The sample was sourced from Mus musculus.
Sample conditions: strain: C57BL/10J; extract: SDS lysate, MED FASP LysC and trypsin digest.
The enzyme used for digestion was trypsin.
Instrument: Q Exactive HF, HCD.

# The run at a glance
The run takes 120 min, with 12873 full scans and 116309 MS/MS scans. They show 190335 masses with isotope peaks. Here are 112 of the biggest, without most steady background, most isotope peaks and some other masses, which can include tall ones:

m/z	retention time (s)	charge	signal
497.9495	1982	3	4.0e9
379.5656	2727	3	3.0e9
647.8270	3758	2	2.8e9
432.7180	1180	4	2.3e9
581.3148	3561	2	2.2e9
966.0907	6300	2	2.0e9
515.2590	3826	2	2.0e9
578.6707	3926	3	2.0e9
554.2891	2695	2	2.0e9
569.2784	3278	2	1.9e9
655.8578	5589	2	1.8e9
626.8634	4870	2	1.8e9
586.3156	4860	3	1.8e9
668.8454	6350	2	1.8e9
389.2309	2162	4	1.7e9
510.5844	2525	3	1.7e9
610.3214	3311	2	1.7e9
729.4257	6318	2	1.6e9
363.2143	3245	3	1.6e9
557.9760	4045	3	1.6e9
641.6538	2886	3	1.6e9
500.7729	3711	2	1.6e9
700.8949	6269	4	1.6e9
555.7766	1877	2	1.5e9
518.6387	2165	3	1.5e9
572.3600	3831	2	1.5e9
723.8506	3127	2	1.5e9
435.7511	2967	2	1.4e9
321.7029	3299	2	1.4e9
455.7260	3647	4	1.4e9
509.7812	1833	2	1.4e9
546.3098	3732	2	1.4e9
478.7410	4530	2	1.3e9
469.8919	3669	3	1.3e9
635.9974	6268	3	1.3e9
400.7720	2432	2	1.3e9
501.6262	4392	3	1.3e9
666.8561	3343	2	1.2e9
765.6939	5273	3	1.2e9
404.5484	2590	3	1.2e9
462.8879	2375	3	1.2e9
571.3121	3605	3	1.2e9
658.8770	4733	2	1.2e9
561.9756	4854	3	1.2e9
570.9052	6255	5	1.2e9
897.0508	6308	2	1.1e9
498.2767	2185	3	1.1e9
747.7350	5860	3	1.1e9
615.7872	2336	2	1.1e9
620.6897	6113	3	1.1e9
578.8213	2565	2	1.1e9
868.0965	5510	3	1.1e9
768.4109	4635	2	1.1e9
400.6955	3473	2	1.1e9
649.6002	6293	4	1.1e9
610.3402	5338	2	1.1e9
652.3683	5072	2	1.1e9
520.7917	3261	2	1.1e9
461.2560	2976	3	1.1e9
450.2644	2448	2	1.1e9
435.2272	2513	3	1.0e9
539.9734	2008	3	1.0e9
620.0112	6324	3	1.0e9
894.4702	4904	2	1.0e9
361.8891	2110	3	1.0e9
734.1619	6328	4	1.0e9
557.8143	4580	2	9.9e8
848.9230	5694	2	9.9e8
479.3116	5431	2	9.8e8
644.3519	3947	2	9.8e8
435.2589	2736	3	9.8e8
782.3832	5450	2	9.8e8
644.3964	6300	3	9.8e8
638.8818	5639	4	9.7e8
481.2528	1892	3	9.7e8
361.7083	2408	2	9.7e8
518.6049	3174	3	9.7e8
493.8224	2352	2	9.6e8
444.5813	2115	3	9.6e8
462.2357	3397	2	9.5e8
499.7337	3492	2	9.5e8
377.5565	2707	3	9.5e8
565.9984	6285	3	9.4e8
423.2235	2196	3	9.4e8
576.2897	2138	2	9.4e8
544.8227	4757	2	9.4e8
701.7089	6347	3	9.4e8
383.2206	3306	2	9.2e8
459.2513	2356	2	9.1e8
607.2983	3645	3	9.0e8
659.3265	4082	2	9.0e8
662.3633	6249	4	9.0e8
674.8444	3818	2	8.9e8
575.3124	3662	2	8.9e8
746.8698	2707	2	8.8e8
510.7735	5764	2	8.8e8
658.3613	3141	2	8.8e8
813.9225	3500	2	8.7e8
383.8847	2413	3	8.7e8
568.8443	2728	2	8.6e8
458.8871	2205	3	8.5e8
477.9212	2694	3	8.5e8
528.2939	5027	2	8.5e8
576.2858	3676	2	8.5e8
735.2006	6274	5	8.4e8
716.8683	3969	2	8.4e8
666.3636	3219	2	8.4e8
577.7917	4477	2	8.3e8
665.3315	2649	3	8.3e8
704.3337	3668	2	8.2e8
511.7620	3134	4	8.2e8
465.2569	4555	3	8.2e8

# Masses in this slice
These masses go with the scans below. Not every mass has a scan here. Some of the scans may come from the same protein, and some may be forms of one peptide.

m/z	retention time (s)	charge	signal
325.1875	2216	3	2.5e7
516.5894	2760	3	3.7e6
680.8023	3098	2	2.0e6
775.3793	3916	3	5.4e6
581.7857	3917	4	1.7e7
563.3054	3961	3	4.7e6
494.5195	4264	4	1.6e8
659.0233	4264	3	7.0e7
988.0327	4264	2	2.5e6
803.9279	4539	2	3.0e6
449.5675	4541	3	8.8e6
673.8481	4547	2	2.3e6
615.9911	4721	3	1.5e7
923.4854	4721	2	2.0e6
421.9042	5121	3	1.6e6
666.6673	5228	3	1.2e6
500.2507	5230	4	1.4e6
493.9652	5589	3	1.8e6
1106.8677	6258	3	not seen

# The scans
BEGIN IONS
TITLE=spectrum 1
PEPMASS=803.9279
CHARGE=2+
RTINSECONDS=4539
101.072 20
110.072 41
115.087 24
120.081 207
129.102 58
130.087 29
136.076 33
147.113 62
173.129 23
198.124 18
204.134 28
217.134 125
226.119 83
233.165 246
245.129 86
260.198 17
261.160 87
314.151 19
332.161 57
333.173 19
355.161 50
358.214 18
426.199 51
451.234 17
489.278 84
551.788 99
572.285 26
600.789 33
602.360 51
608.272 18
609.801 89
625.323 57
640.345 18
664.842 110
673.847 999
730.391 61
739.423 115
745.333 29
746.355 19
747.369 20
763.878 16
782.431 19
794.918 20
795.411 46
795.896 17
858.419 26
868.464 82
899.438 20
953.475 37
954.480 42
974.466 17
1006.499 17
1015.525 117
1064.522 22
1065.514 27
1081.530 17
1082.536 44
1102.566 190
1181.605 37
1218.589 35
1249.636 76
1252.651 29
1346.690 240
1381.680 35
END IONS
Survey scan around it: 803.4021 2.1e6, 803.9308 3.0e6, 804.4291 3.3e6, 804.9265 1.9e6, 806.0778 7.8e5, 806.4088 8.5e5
Call: FLPFSFEHIREGK
Confidence in the match: very high
Other possibilities: nothing close
Source protein: V-type proton ATPase 116 kDa subunit a 1 (Atp6v0a1, Q9Z1G4)
Fragment matches:
- 147.113: y1
- 204.134: y2
- 333.173: y3
- 489.278: y4
- 602.360: y5
- 739.423: y6
- 868.464: y7
- 1015.525: y8
- 1102.566: y9
- 551.788: y9²⁺
- 1249.636: y10
- 625.323: y10²⁺
- 1346.690: y11
- 673.847: y11²⁺
- 730.391: y12²⁺
- 261.160: b2
- 358.214: b3
- 129.102: y1-H2O
- 130.087: y1-NH3
- 664.842: y11-H2O²⁺
- 233.165: a2
- 794.918: precursor-H2O²⁺
- 795.411: precursor-NH3²⁺
- 217.134: internal PF-CO
- 245.129: internal PF
- 314.151: internal PFS-H2O
- 332.161: internal PFS
- 608.272: internal PFSFE
- 745.333: internal PFSFEH
- 110.072: immonium H
- 120.081: immonium F

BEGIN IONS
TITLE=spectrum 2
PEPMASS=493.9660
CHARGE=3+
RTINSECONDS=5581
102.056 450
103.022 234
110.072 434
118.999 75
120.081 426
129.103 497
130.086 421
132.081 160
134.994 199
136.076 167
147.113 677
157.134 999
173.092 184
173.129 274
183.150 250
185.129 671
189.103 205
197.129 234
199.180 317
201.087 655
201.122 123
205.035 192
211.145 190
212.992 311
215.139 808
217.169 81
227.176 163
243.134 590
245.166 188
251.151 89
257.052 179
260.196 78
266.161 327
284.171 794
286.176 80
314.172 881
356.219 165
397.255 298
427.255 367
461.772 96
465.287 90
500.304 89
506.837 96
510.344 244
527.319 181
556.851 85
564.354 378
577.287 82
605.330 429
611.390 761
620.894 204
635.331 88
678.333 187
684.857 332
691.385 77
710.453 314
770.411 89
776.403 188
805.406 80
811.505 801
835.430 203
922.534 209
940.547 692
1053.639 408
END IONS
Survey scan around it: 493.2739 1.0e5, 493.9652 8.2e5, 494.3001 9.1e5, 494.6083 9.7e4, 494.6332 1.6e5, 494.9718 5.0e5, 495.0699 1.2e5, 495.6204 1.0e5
Call: IAELLETVTLIHK
Confidence in the match: very high
Other possibilities: nothing close
Source protein: Ubiquitin carboxyl-terminal hydrolase 10 (Usp10, P52479)
Fragment matches:
- 147.113: y1
- 284.171: y2
- 397.255: y3
- 510.344: y4
- 611.390: y5
- 710.453: y6
- 811.505: y7
- 940.547: y8
- 1053.639: y9
- 527.319: y9²⁺
- 185.129: b2
- 314.172: b3
- 427.255: b4
- 129.103: y1-H2O
- 130.086: y1-NH3
- 266.161: y2-H2O
- 922.534: y8-H2O
- 461.772: y8-H2O²⁺
- 157.134: a2
- 286.176: a3
- 173.092: internal AE-CO
- 173.129: internal TV-CO
- 197.129: internal TL-H2O
- 199.180: internal LL-CO
- 201.087: internal AE
- 201.122: internal TV
- 215.139: internal TL
- 227.176: internal LL
- 243.134: internal EL
- 251.151: internal IH
- 356.219: internal ELL
- 102.056: immonium E
- 110.072: immonium H

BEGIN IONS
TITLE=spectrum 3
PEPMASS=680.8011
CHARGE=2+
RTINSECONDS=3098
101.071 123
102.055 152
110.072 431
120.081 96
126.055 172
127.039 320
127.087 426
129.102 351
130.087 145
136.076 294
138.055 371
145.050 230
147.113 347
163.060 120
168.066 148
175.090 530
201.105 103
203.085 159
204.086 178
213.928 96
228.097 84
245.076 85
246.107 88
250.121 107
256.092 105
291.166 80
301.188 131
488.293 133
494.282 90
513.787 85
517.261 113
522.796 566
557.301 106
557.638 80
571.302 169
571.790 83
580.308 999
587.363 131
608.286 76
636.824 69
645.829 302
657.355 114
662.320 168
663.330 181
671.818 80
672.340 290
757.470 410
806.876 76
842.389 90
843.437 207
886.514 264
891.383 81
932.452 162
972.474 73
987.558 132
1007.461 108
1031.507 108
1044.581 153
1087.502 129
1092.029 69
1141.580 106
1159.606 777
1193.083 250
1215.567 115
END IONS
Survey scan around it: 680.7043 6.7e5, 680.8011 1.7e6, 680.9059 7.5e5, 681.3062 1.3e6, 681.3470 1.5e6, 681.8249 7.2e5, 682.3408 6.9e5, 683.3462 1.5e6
Call: GSEDEWEQVGPK
Confidence in the match: high
Other possibilities: nothing close
Source protein: Ubiquitin carboxyl-terminal hydrolase 10 (Usp10, P52479)
Fragment matches:
- 147.113: y1
- 301.188: y3
- 657.355: y6
- 843.437: y7
- 972.474: y8
- 1087.502: y9
- 129.102: y1-H2O
- 130.087: y1-NH3
- 256.092: b3-H2O
- 246.107: a3
- 101.071: immonium Q
- 102.055: immonium E

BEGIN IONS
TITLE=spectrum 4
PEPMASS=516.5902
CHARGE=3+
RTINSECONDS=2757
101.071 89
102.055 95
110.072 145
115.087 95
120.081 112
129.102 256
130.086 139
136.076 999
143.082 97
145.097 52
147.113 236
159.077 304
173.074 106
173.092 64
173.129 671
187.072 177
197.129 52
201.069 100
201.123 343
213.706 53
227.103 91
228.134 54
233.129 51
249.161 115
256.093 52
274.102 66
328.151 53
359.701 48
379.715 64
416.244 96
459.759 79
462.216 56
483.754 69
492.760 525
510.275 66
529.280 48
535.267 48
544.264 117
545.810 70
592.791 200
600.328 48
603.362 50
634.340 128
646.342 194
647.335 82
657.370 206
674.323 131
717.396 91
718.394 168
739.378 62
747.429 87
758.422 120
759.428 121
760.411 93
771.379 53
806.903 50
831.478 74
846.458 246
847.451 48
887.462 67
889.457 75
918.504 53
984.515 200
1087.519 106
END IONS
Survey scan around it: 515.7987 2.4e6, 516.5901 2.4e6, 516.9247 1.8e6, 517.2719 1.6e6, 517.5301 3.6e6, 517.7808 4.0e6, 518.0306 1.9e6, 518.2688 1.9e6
Call: SLYPCPETPQERK
Confidence in the match: very high
Other possibilities: nothing close
Source protein: V-type proton ATPase 116 kDa subunit a 1 (Atp6v0a1, Q9Z1G4)
Fragment matches:
- 147.113: y1
- 657.370: y5
- 758.422: y6
- 379.715: y6²⁺
- 887.462: y7
- 984.515: y8
- 492.760: y8²⁺
- 1087.519: y9
- 544.264: y9²⁺
- 592.791: y10²⁺
- 674.323: y11²⁺
- 201.123: b2
- 129.102: y1-H2O
- 130.086: y1-NH3
- 483.754: y8-H2O²⁺
- 173.129: a2
- 173.074: internal PC-CO
- 201.069: internal PC
- 227.103: internal PE
- 328.151: internal PET
- 101.071: immonium Q
- 102.055: immonium E
- 136.076: immonium Y

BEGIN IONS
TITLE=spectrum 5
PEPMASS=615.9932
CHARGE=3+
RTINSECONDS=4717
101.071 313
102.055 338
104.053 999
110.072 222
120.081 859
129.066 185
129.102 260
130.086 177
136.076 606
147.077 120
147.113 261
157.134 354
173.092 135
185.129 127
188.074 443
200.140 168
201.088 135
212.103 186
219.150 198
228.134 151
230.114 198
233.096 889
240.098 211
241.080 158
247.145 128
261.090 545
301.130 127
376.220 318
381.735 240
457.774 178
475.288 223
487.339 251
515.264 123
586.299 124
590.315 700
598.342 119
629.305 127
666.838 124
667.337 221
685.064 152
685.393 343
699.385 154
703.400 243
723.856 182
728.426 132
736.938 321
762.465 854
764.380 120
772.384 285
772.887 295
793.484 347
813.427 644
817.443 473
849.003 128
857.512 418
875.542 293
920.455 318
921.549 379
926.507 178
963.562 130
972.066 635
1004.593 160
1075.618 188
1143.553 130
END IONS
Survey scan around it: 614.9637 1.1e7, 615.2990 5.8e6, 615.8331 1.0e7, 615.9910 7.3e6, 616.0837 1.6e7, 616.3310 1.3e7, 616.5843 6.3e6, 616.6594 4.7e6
Call: AIYHTLNLCNIDVTQK
Confidence in the match: very high
Other possibilities: nothing close
Source protein: V-type proton ATPase 116 kDa subunit a 1 (Atp6v0a1, Q9Z1G4)
Fragment matches:
- 147.113: y1
- 376.220: y3
- 475.288: y4
- 590.315: y5
- 703.400: y6
- 817.443: y7
- 920.455: y8
- 185.129: b2
- 586.299: b5
- 699.385: b6
- 813.427: b7
- 926.507: b8
- 515.264: b9²⁺
- 1143.553: b10
- 129.102: y1-H2O
- 130.086: y1-NH3
- 685.393: y6-H2O
- 157.134: a2
- 101.071: immonium Q
- 110.072: immonium H
- 136.076: immonium Y
Probable co-eluting peptide: MEEQTQQIRLQAEIFQARLK (4+, m/z 615.83): b2 261.090, y4 487.339, y6 762.465, y7 875.542, y8 1004.593

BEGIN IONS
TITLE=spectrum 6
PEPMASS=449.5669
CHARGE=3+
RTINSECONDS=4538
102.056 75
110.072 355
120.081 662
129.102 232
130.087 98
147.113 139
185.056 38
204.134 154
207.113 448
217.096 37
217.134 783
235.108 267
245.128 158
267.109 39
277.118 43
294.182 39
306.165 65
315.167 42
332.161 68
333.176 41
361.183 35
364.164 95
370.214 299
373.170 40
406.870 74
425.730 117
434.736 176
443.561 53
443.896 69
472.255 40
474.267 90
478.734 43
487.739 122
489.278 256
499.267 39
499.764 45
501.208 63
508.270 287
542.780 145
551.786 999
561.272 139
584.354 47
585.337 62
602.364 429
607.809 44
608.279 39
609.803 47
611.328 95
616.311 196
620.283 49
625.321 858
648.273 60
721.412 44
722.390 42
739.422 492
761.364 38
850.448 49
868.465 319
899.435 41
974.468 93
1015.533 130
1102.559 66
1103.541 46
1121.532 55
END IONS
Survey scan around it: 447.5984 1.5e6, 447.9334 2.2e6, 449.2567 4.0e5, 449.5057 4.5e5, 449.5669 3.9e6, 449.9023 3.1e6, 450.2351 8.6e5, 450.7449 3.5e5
Relative to scan 1, this peptide measures about 260.16 Da lighter. Shared peaks include scan 1's y4, y5, y6, y7, y8, y9, y9²⁺ and y10²⁺.
Call: PFSFEHIREGK
Confidence in the match: very high
Other possibilities: nothing close
Source protein: V-type proton ATPase 116 kDa subunit a 1 (Atp6v0a1, Q9Z1G4)
Fragment matches:
- 147.113: y1
- 204.134: y2
- 333.176: y3
- 489.278: y4
- 602.364: y5
- 739.422: y6
- 370.214: y6²⁺
- 868.465: y7
- 434.736: y7²⁺
- 1015.533: y8
- 508.270: y8²⁺
- 1102.559: y9
- 551.786: y9²⁺
- 625.321: y10²⁺
- 245.128: b2
- 332.161: b3
- 373.170: b6²⁺
- 129.102: y1-H2O
- 130.087: y1-NH3
- 315.167: y3-H2O
- 472.255: y4-NH3
- 584.354: y5-H2O
- 585.337: y5-NH3
- 721.412: y6-H2O
- 722.390: y6-NH3
- 850.448: y7-H2O
- 425.730: y7-H2O²⁺
- 499.267: y8-H2O²⁺
- 542.780: y9-H2O²⁺
- 616.311: y10-H2O²⁺
- 364.164: b6-H2O²⁺
- 217.134: a2
- 443.561: precursor-H2O³⁺
- 443.896: precursor-NH3³⁺
- 207.113: internal FS-CO
- 217.096: internal FS-H2O
- 235.108: internal FS
- 267.109: internal EH
- 277.118: internal FE
- 501.208: internal SFEH
- 102.056: immonium E
- 110.072: immonium H
- 120.081: immonium F

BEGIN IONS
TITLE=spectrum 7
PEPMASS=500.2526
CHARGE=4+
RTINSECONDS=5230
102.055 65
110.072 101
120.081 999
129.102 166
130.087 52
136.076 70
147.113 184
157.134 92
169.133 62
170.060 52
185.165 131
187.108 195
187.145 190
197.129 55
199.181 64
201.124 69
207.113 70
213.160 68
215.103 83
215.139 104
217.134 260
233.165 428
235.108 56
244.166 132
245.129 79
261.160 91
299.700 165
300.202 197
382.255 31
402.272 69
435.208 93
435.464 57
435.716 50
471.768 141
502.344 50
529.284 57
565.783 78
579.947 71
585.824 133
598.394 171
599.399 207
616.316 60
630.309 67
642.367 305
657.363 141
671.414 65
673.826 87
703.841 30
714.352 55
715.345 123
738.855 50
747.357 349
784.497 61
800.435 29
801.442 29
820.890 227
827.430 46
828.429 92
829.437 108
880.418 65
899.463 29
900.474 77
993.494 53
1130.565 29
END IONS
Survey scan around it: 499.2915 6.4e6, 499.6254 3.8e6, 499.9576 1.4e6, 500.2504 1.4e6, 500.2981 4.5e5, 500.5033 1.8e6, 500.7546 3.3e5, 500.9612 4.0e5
Compared with scan 1, the neutral mass is about 391.14 Da heavier. The peaks in common include scan 1's b2. Shifted by that mass, divided by the ion's charge: that scan's y4 to 880.418 (y7 here), y5 to 993.494 (y8 here), y6 to 1130.565 (y9 here), y9²⁺ to 747.357 (y12²⁺ here), y10²⁺ to 820.890 (y13²⁺ here).
Call: FLPFSFEHIREGKFDE
Confidence in the match: very high
Other possibilities: nothing close
Source protein: V-type proton ATPase 116 kDa subunit a 1 (Atp6v0a1, Q9Z1G4)
Fragment matches:
- 880.418: y7
- 993.494: y8
- 1130.565: y9
- 565.783: y9²⁺
- 630.309: y10²⁺
- 703.841: y11²⁺
- 747.357: y12²⁺
- 820.890: y13²⁺
- 579.947: y14³⁺
- 261.160: b2
- 233.165: a2
- 102.055: immonium E
- 110.072: immonium H
- 120.081: immonium F

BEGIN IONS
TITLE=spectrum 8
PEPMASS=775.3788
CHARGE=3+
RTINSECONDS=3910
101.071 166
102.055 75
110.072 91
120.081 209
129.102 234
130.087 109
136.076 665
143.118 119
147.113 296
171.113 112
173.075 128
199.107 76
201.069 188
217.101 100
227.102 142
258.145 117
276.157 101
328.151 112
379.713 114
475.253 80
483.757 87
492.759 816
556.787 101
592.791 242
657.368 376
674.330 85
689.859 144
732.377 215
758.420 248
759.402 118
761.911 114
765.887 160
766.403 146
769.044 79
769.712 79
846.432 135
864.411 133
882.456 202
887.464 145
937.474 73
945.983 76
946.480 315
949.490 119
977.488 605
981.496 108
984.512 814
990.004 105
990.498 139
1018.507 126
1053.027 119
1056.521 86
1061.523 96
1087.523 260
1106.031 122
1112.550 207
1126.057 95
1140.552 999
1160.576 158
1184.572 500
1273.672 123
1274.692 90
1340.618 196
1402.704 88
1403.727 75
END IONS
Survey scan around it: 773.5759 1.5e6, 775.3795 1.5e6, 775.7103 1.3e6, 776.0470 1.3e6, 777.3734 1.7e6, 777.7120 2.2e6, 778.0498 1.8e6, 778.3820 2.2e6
Compared with scan 4, the neutral mass is about 776.37 Da heavier. Recurring here: that scan's y6, y6²⁺, y7, y8, y8²⁺, y9, y10²⁺ and y11²⁺. Shifted by that mass: that scan's b2 to 977.488 (b9 here).
Call: ICEGFRASLYPCPETPQERK
Confidence in the match: very high
Other possibilities: nothing close
Source protein: V-type proton ATPase 116 kDa subunit a 1 (Atp6v0a1, Q9Z1G4)
Fragment matches:
- 147.113: y1
- 657.368: y5
- 758.420: y6
- 379.713: y6²⁺
- 887.464: y7
- 984.512: y8
- 492.759: y8²⁺
- 1087.523: y9
- 1184.572: y10
- 592.791: y10²⁺
- 674.330: y11²⁺
- 990.004: y17²⁺
- 1106.031: y19²⁺
- 217.101: b2
- 864.411: b8
- 977.488: b9
- 1140.552: b10
- 1340.618: b12
- 129.102: y1-H2O
- 130.087: y1-NH3
- 483.757: y8-H2O²⁺
- 949.490: a9
- 769.712: precursor-NH3³⁺
- 171.113: internal TP-CO
- 173.075: internal PC-CO
- 199.107: internal TP
- 201.069: internal PC
- 227.102: internal PE
- 328.151: internal PET
- 101.071: immonium Q
- 102.055: immonium E
- 120.081: immonium F
- 136.076: immonium Y
- 990.498: y17²⁺+i

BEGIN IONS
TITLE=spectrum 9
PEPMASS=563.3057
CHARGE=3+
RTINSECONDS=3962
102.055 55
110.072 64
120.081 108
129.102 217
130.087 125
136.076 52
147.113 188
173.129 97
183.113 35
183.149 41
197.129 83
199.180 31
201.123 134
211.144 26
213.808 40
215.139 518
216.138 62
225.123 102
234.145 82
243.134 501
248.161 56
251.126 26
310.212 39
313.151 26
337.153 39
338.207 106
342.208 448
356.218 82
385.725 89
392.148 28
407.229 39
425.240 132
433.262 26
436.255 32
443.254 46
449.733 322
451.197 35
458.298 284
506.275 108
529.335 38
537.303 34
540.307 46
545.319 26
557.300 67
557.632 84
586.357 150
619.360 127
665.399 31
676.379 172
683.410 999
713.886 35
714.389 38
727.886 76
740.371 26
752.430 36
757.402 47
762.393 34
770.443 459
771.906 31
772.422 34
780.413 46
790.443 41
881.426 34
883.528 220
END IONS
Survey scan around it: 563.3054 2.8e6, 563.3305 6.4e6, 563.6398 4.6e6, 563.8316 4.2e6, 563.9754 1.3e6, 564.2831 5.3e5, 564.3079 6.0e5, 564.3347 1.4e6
Call: RRIMPEDIIINCSK
Confidence in the match: high
Other possibilities: nothing close
Source protein: DNA topoisomerase 1 (Top1, Q04750)
Fragment matches:
- 147.113: y1
- 234.145: y2
- 337.153: y3
- 451.197: y4
- 790.443: y7
- 449.733: b7²⁺
- 506.275: b8²⁺
- 619.360: b10²⁺
- 676.379: b11²⁺
- 727.886: b12²⁺
- 129.102: y1-H2O
- 130.087: y1-NH3
- 757.402: y13-H2O²⁺
- 540.307: b4-NH3
- 881.426: b7-NH3
- 762.393: b13-H2O²⁺
- 557.300: precursor-H2O³⁺
- 557.632: precursor-NH3³⁺
- 102.055: immonium E
Probable co-eluting peptide: ELLSPGAPLTK (2+, m/z 563.33): b2 243.134, y2 248.161, b3 356.218, b4 443.254, y4 458.298, y5 529.335, y6 586.357, y7 683.410, y8 770.443, y9 883.528

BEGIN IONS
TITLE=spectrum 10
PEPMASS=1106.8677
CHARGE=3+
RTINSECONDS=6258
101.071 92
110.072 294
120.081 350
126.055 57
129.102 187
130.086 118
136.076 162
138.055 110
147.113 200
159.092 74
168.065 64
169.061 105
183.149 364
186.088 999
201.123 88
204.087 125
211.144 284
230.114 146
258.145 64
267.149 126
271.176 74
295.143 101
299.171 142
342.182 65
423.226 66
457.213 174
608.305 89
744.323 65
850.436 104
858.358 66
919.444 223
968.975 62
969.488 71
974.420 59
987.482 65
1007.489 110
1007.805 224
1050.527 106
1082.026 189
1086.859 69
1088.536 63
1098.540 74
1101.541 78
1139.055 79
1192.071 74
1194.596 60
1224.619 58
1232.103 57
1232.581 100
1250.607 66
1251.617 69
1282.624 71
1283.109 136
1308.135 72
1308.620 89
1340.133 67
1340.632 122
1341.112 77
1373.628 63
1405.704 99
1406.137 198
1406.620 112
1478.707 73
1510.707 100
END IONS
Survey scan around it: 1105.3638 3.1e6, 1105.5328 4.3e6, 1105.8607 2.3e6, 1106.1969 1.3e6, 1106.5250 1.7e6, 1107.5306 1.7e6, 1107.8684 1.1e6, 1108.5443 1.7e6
Call: ANIPIMDTGENPEVPFPRDM(ox)IDLEANFEK
Confidence in the match: high
Other possibilities: nothing close
Source protein: V-type proton ATPase 116 kDa subunit a 1 (Atp6v0a1, Q9Z1G4)
Fragment matches:
- 147.113: y1
- 423.226: y3
- 608.305: y5
- 850.436: y7
- 919.444: y15²⁺
- 968.975: y16²⁺
- 1082.026: y18²⁺
- 1139.055: y19²⁺
- 1510.707: y26²⁺
- 186.088: b2
- 299.171: b3
- 129.102: y1-H2O
- 130.086: y1-NH3
- 258.145: y2-H2O
- 1478.707: y12-H2O
- 169.061: b2-NH3
- 1283.109: b23-NH3²⁺
- 271.176: a3
- 183.149: internal IP-CO
- 211.144: internal IP
- 342.182: internal PFP
- 457.213: internal PIMD
- 120.081: immonium F

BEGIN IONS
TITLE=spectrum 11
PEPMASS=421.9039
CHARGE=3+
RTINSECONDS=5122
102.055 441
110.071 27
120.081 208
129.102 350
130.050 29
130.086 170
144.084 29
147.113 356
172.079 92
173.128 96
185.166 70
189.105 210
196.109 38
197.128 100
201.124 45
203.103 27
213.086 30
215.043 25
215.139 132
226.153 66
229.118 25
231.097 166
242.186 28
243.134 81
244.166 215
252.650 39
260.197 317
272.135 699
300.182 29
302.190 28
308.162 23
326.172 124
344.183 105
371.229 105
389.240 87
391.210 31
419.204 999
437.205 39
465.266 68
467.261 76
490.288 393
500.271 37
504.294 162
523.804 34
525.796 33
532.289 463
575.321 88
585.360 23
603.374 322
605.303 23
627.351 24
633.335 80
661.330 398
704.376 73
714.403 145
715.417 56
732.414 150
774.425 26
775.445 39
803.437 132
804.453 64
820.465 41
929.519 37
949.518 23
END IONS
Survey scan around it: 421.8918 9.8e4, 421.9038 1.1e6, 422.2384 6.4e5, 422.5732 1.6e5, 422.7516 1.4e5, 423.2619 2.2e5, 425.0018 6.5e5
Call: RN(deam)FLELTELK
Confidence in the match: very high
Other possibilities: nothing close
Source protein: V-type proton ATPase 116 kDa subunit a 1 (Atp6v0a1, Q9Z1G4)
Fragment matches:
- 147.113: y1
- 260.197: y2
- 389.240: y3
- 490.288: y4
- 603.374: y5
- 302.190: y5²⁺
- 732.414: y6
- 272.135: b2
- 419.204: b3
- 532.289: b4
- 661.330: b5
- 129.102: y1-H2O
- 130.086: y1-NH3
- 242.186: y2-H2O
- 371.229: y3-H2O
- 585.360: y5-H2O
- 714.403: y6-H2O
- 391.210: a3
- 504.294: a4
- 633.335: a5
- 197.128: internal LT-H2O
- 203.103: internal TE-CO
- 213.086: internal TE-H2O
- 215.139: internal LT
- 231.097: internal TE
- 243.134: internal LE
- 326.172: internal ELT-H2O
- 344.183: internal ELT
- 102.055: immonium E
- 120.081: immonium F

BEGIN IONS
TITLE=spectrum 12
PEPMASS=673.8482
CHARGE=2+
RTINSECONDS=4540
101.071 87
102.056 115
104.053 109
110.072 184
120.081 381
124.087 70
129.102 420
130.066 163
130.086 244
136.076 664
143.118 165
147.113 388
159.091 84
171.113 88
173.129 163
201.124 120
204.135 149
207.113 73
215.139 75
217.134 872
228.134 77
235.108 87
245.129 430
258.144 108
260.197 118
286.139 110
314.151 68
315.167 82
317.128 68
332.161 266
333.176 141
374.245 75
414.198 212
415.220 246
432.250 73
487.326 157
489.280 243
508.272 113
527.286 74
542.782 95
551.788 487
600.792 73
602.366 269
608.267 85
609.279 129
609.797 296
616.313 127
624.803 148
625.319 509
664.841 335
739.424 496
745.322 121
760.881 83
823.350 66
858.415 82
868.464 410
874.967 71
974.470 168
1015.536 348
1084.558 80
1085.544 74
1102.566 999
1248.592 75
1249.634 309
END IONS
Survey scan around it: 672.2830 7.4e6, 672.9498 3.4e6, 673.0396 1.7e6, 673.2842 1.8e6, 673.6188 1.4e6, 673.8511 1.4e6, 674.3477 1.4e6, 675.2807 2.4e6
The same neutral mass as scan 6, in a different charge state and at about the same time. The peaks in common include scan 6's y5, y6, y7, y8, y8²⁺, y9, y9²⁺ and y10²⁺.
Call: PFSFEHIREGK
Confidence in the match: very high
Other possibilities: nothing close
Source protein: V-type proton ATPase 116 kDa subunit a 1 (Atp6v0a1, Q9Z1G4)
Fragment matches:
- 147.113: y1
- 204.135: y2
- 333.176: y3
- 489.280: y4
- 602.366: y5
- 739.424: y6
- 868.464: y7
- 1015.536: y8
- 508.272: y8²⁺
- 1102.566: y9
- 551.788: y9²⁺
- 1249.634: y10
- 625.319: y10²⁺
- 245.129: b2
- 332.161: b3
- 608.267: b5
- 745.322: b6
- 858.415: b7
- 600.792: b10²⁺
- 129.102: y1-H2O
- 130.086: y1-NH3
- 315.167: y3-H2O
- 1084.558: y9-H2O
- 1085.544: y9-NH3
- 542.782: y9-H2O²⁺
- 616.313: y10-H2O²⁺
- 314.151: b3-H2O
- 217.134: a2
- 664.841: precursor-H2O²⁺
- 207.113: internal FS-CO
- 235.108: internal FS
- 102.056: immonium E
- 110.072: immonium H
- 120.081: immonium F

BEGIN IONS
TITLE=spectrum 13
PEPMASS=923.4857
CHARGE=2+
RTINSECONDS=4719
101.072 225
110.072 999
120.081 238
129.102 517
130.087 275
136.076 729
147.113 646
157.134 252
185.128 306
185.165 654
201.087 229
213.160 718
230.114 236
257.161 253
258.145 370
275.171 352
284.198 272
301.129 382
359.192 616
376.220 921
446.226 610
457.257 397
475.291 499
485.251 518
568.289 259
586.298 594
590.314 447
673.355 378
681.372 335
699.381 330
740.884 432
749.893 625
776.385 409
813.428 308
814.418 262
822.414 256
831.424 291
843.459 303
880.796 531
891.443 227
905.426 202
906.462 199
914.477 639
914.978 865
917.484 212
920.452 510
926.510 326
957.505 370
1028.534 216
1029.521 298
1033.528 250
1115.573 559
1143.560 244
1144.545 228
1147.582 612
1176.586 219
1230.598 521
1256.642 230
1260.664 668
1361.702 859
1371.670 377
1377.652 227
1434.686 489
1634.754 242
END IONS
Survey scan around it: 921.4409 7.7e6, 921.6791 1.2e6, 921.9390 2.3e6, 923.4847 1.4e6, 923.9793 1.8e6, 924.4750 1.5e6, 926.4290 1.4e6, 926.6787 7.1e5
Same neutral mass as scan 5, in a different charge state and at about the same time. Recurring here: that scan's b7, b8, b10, y1, y3, y4, y5 and y8.
Call: AIYHTLNLCNIDVTQK
Confidence in the match: very high
Other possibilities: nothing close
Source protein: V-type proton ATPase 116 kDa subunit a 1 (Atp6v0a1, Q9Z1G4)
Fragment matches:
- 147.113: y1
- 275.171: y2
- 376.220: y3
- 475.291: y4
- 590.314: y5
- 920.452: y8
- 1033.528: y9
- 1147.582: y10
- 1260.664: y11
- 1361.702: y12
- 749.893: y13²⁺
- 831.424: y14²⁺
- 185.128: b2
- 485.251: b4
- 586.298: b5
- 699.381: b6
- 813.428: b7
- 926.510: b8
- 1029.521: b9
- 1143.560: b10
- 1256.642: b11
- 1371.670: b12
- 129.102: y1-H2O
- 130.087: y1-NH3
- 257.161: y2-H2O
- 258.145: y2-NH3
- 359.192: y3-NH3
- 740.884: y13-H2O²⁺
- 822.414: y14-H2O²⁺
- 568.289: b5-H2O
- 681.372: b6-H2O
- 157.134: a2
- 457.257: a4
- 1115.573: a10
- 914.477: precursor-H2O²⁺
- 914.978: precursor-NH3²⁺
- 230.114: internal TQ
- 301.129: internal YH
- 101.072: immonium Q
- 110.072: immonium H
- 136.076: immonium Y

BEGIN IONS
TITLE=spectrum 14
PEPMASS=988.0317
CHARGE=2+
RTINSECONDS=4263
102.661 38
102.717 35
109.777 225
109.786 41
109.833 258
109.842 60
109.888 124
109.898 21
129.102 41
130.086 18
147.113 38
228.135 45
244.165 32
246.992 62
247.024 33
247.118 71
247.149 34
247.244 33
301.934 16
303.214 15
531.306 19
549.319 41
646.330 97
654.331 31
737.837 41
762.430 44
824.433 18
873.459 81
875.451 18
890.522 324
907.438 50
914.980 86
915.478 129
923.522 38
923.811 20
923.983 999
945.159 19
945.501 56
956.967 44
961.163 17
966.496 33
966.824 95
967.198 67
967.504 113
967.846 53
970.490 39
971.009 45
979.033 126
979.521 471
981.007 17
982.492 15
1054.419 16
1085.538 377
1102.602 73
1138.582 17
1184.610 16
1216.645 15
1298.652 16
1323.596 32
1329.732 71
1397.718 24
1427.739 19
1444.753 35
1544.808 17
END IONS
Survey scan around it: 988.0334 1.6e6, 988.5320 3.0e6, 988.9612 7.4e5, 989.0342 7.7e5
Call: VQFRDLNPDVNVFQRK
Confidence in the match: very high
Other possibilities: nothing close
Source protein: V-type proton ATPase 116 kDa subunit a 1 (Atp6v0a1, Q9Z1G4)
Fragment matches:
- 147.113: y1
- 303.214: y2
- 890.522: y7
- 1102.602: y9
- 1216.645: y10
- 1329.732: y11
- 1444.753: y12
- 228.135: b2
- 531.306: b4
- 646.330: b5
- 873.459: b7
- 1085.538: b9
- 1184.610: b10
- 1298.652: b11
- 1397.718: b12
- 914.980: b15²⁺
- 129.102: y1-H2O
- 130.086: y1-NH3
- 1427.739: y12-NH3
- 979.033: precursor-H2O²⁺
- 979.521: precursor-NH3²⁺
- 915.478: b15²⁺+i

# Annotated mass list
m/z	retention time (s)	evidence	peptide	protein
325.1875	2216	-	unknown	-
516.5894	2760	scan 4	SLYPCPETPQERK	Atp6v0a1
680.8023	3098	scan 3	GSEDEWEQVGPK	Usp10
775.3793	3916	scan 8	ICEGFRASLYPCPETPQERK	Atp6v0a1
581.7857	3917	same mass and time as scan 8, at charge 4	ICEGFRASLYPCPETPQERK	Atp6v0a1
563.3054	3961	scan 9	RRIMPEDIIINCSK	Top1
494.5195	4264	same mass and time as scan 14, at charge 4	VQFRDLNPDVNVFQRK	Atp6v0a1
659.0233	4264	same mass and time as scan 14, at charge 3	VQFRDLNPDVNVFQRK	Atp6v0a1
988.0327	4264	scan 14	VQFRDLNPDVNVFQRK	Atp6v0a1
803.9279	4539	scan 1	FLPFSFEHIREGK	Atp6v0a1
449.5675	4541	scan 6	PFSFEHIREGK	Atp6v0a1
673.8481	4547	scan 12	PFSFEHIREGK	Atp6v0a1
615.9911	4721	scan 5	AIYHTLNLCNIDVTQK	Atp6v0a1
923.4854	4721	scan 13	AIYHTLNLCNIDVTQK	Atp6v0a1
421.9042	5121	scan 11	RN(deam)FLELTELK	Atp6v0a1
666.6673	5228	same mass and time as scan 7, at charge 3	FLPFSFEHIREGKFDE	Atp6v0a1
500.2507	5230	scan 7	FLPFSFEHIREGKFDE	Atp6v0a1
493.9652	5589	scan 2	IAELLETVTLIHK	Usp10
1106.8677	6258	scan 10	ANIPIMDTGENPEVPFPRDM(ox)IDLEANFEK	Atp6v0a1

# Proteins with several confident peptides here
- Scans 1, 4, 5, 6, 7, 8, 10, 11, 12, 13 and 14: 9 peptides of V-type proton ATPase 116 kDa subunit a 1 (Atp6v0a1, Q9Z1G4). These scans cover residues 35-50, 75-103, 120-129, 243-262, 309-324 and 824-839 of its 839 residues.
- Scans 2 and 3: 2 peptides of Ubiquitin carboxyl-terminal hydrolase 10 (Usp10, P52479). These scans cover residues 390-402 and 569-580 of its 792 residues.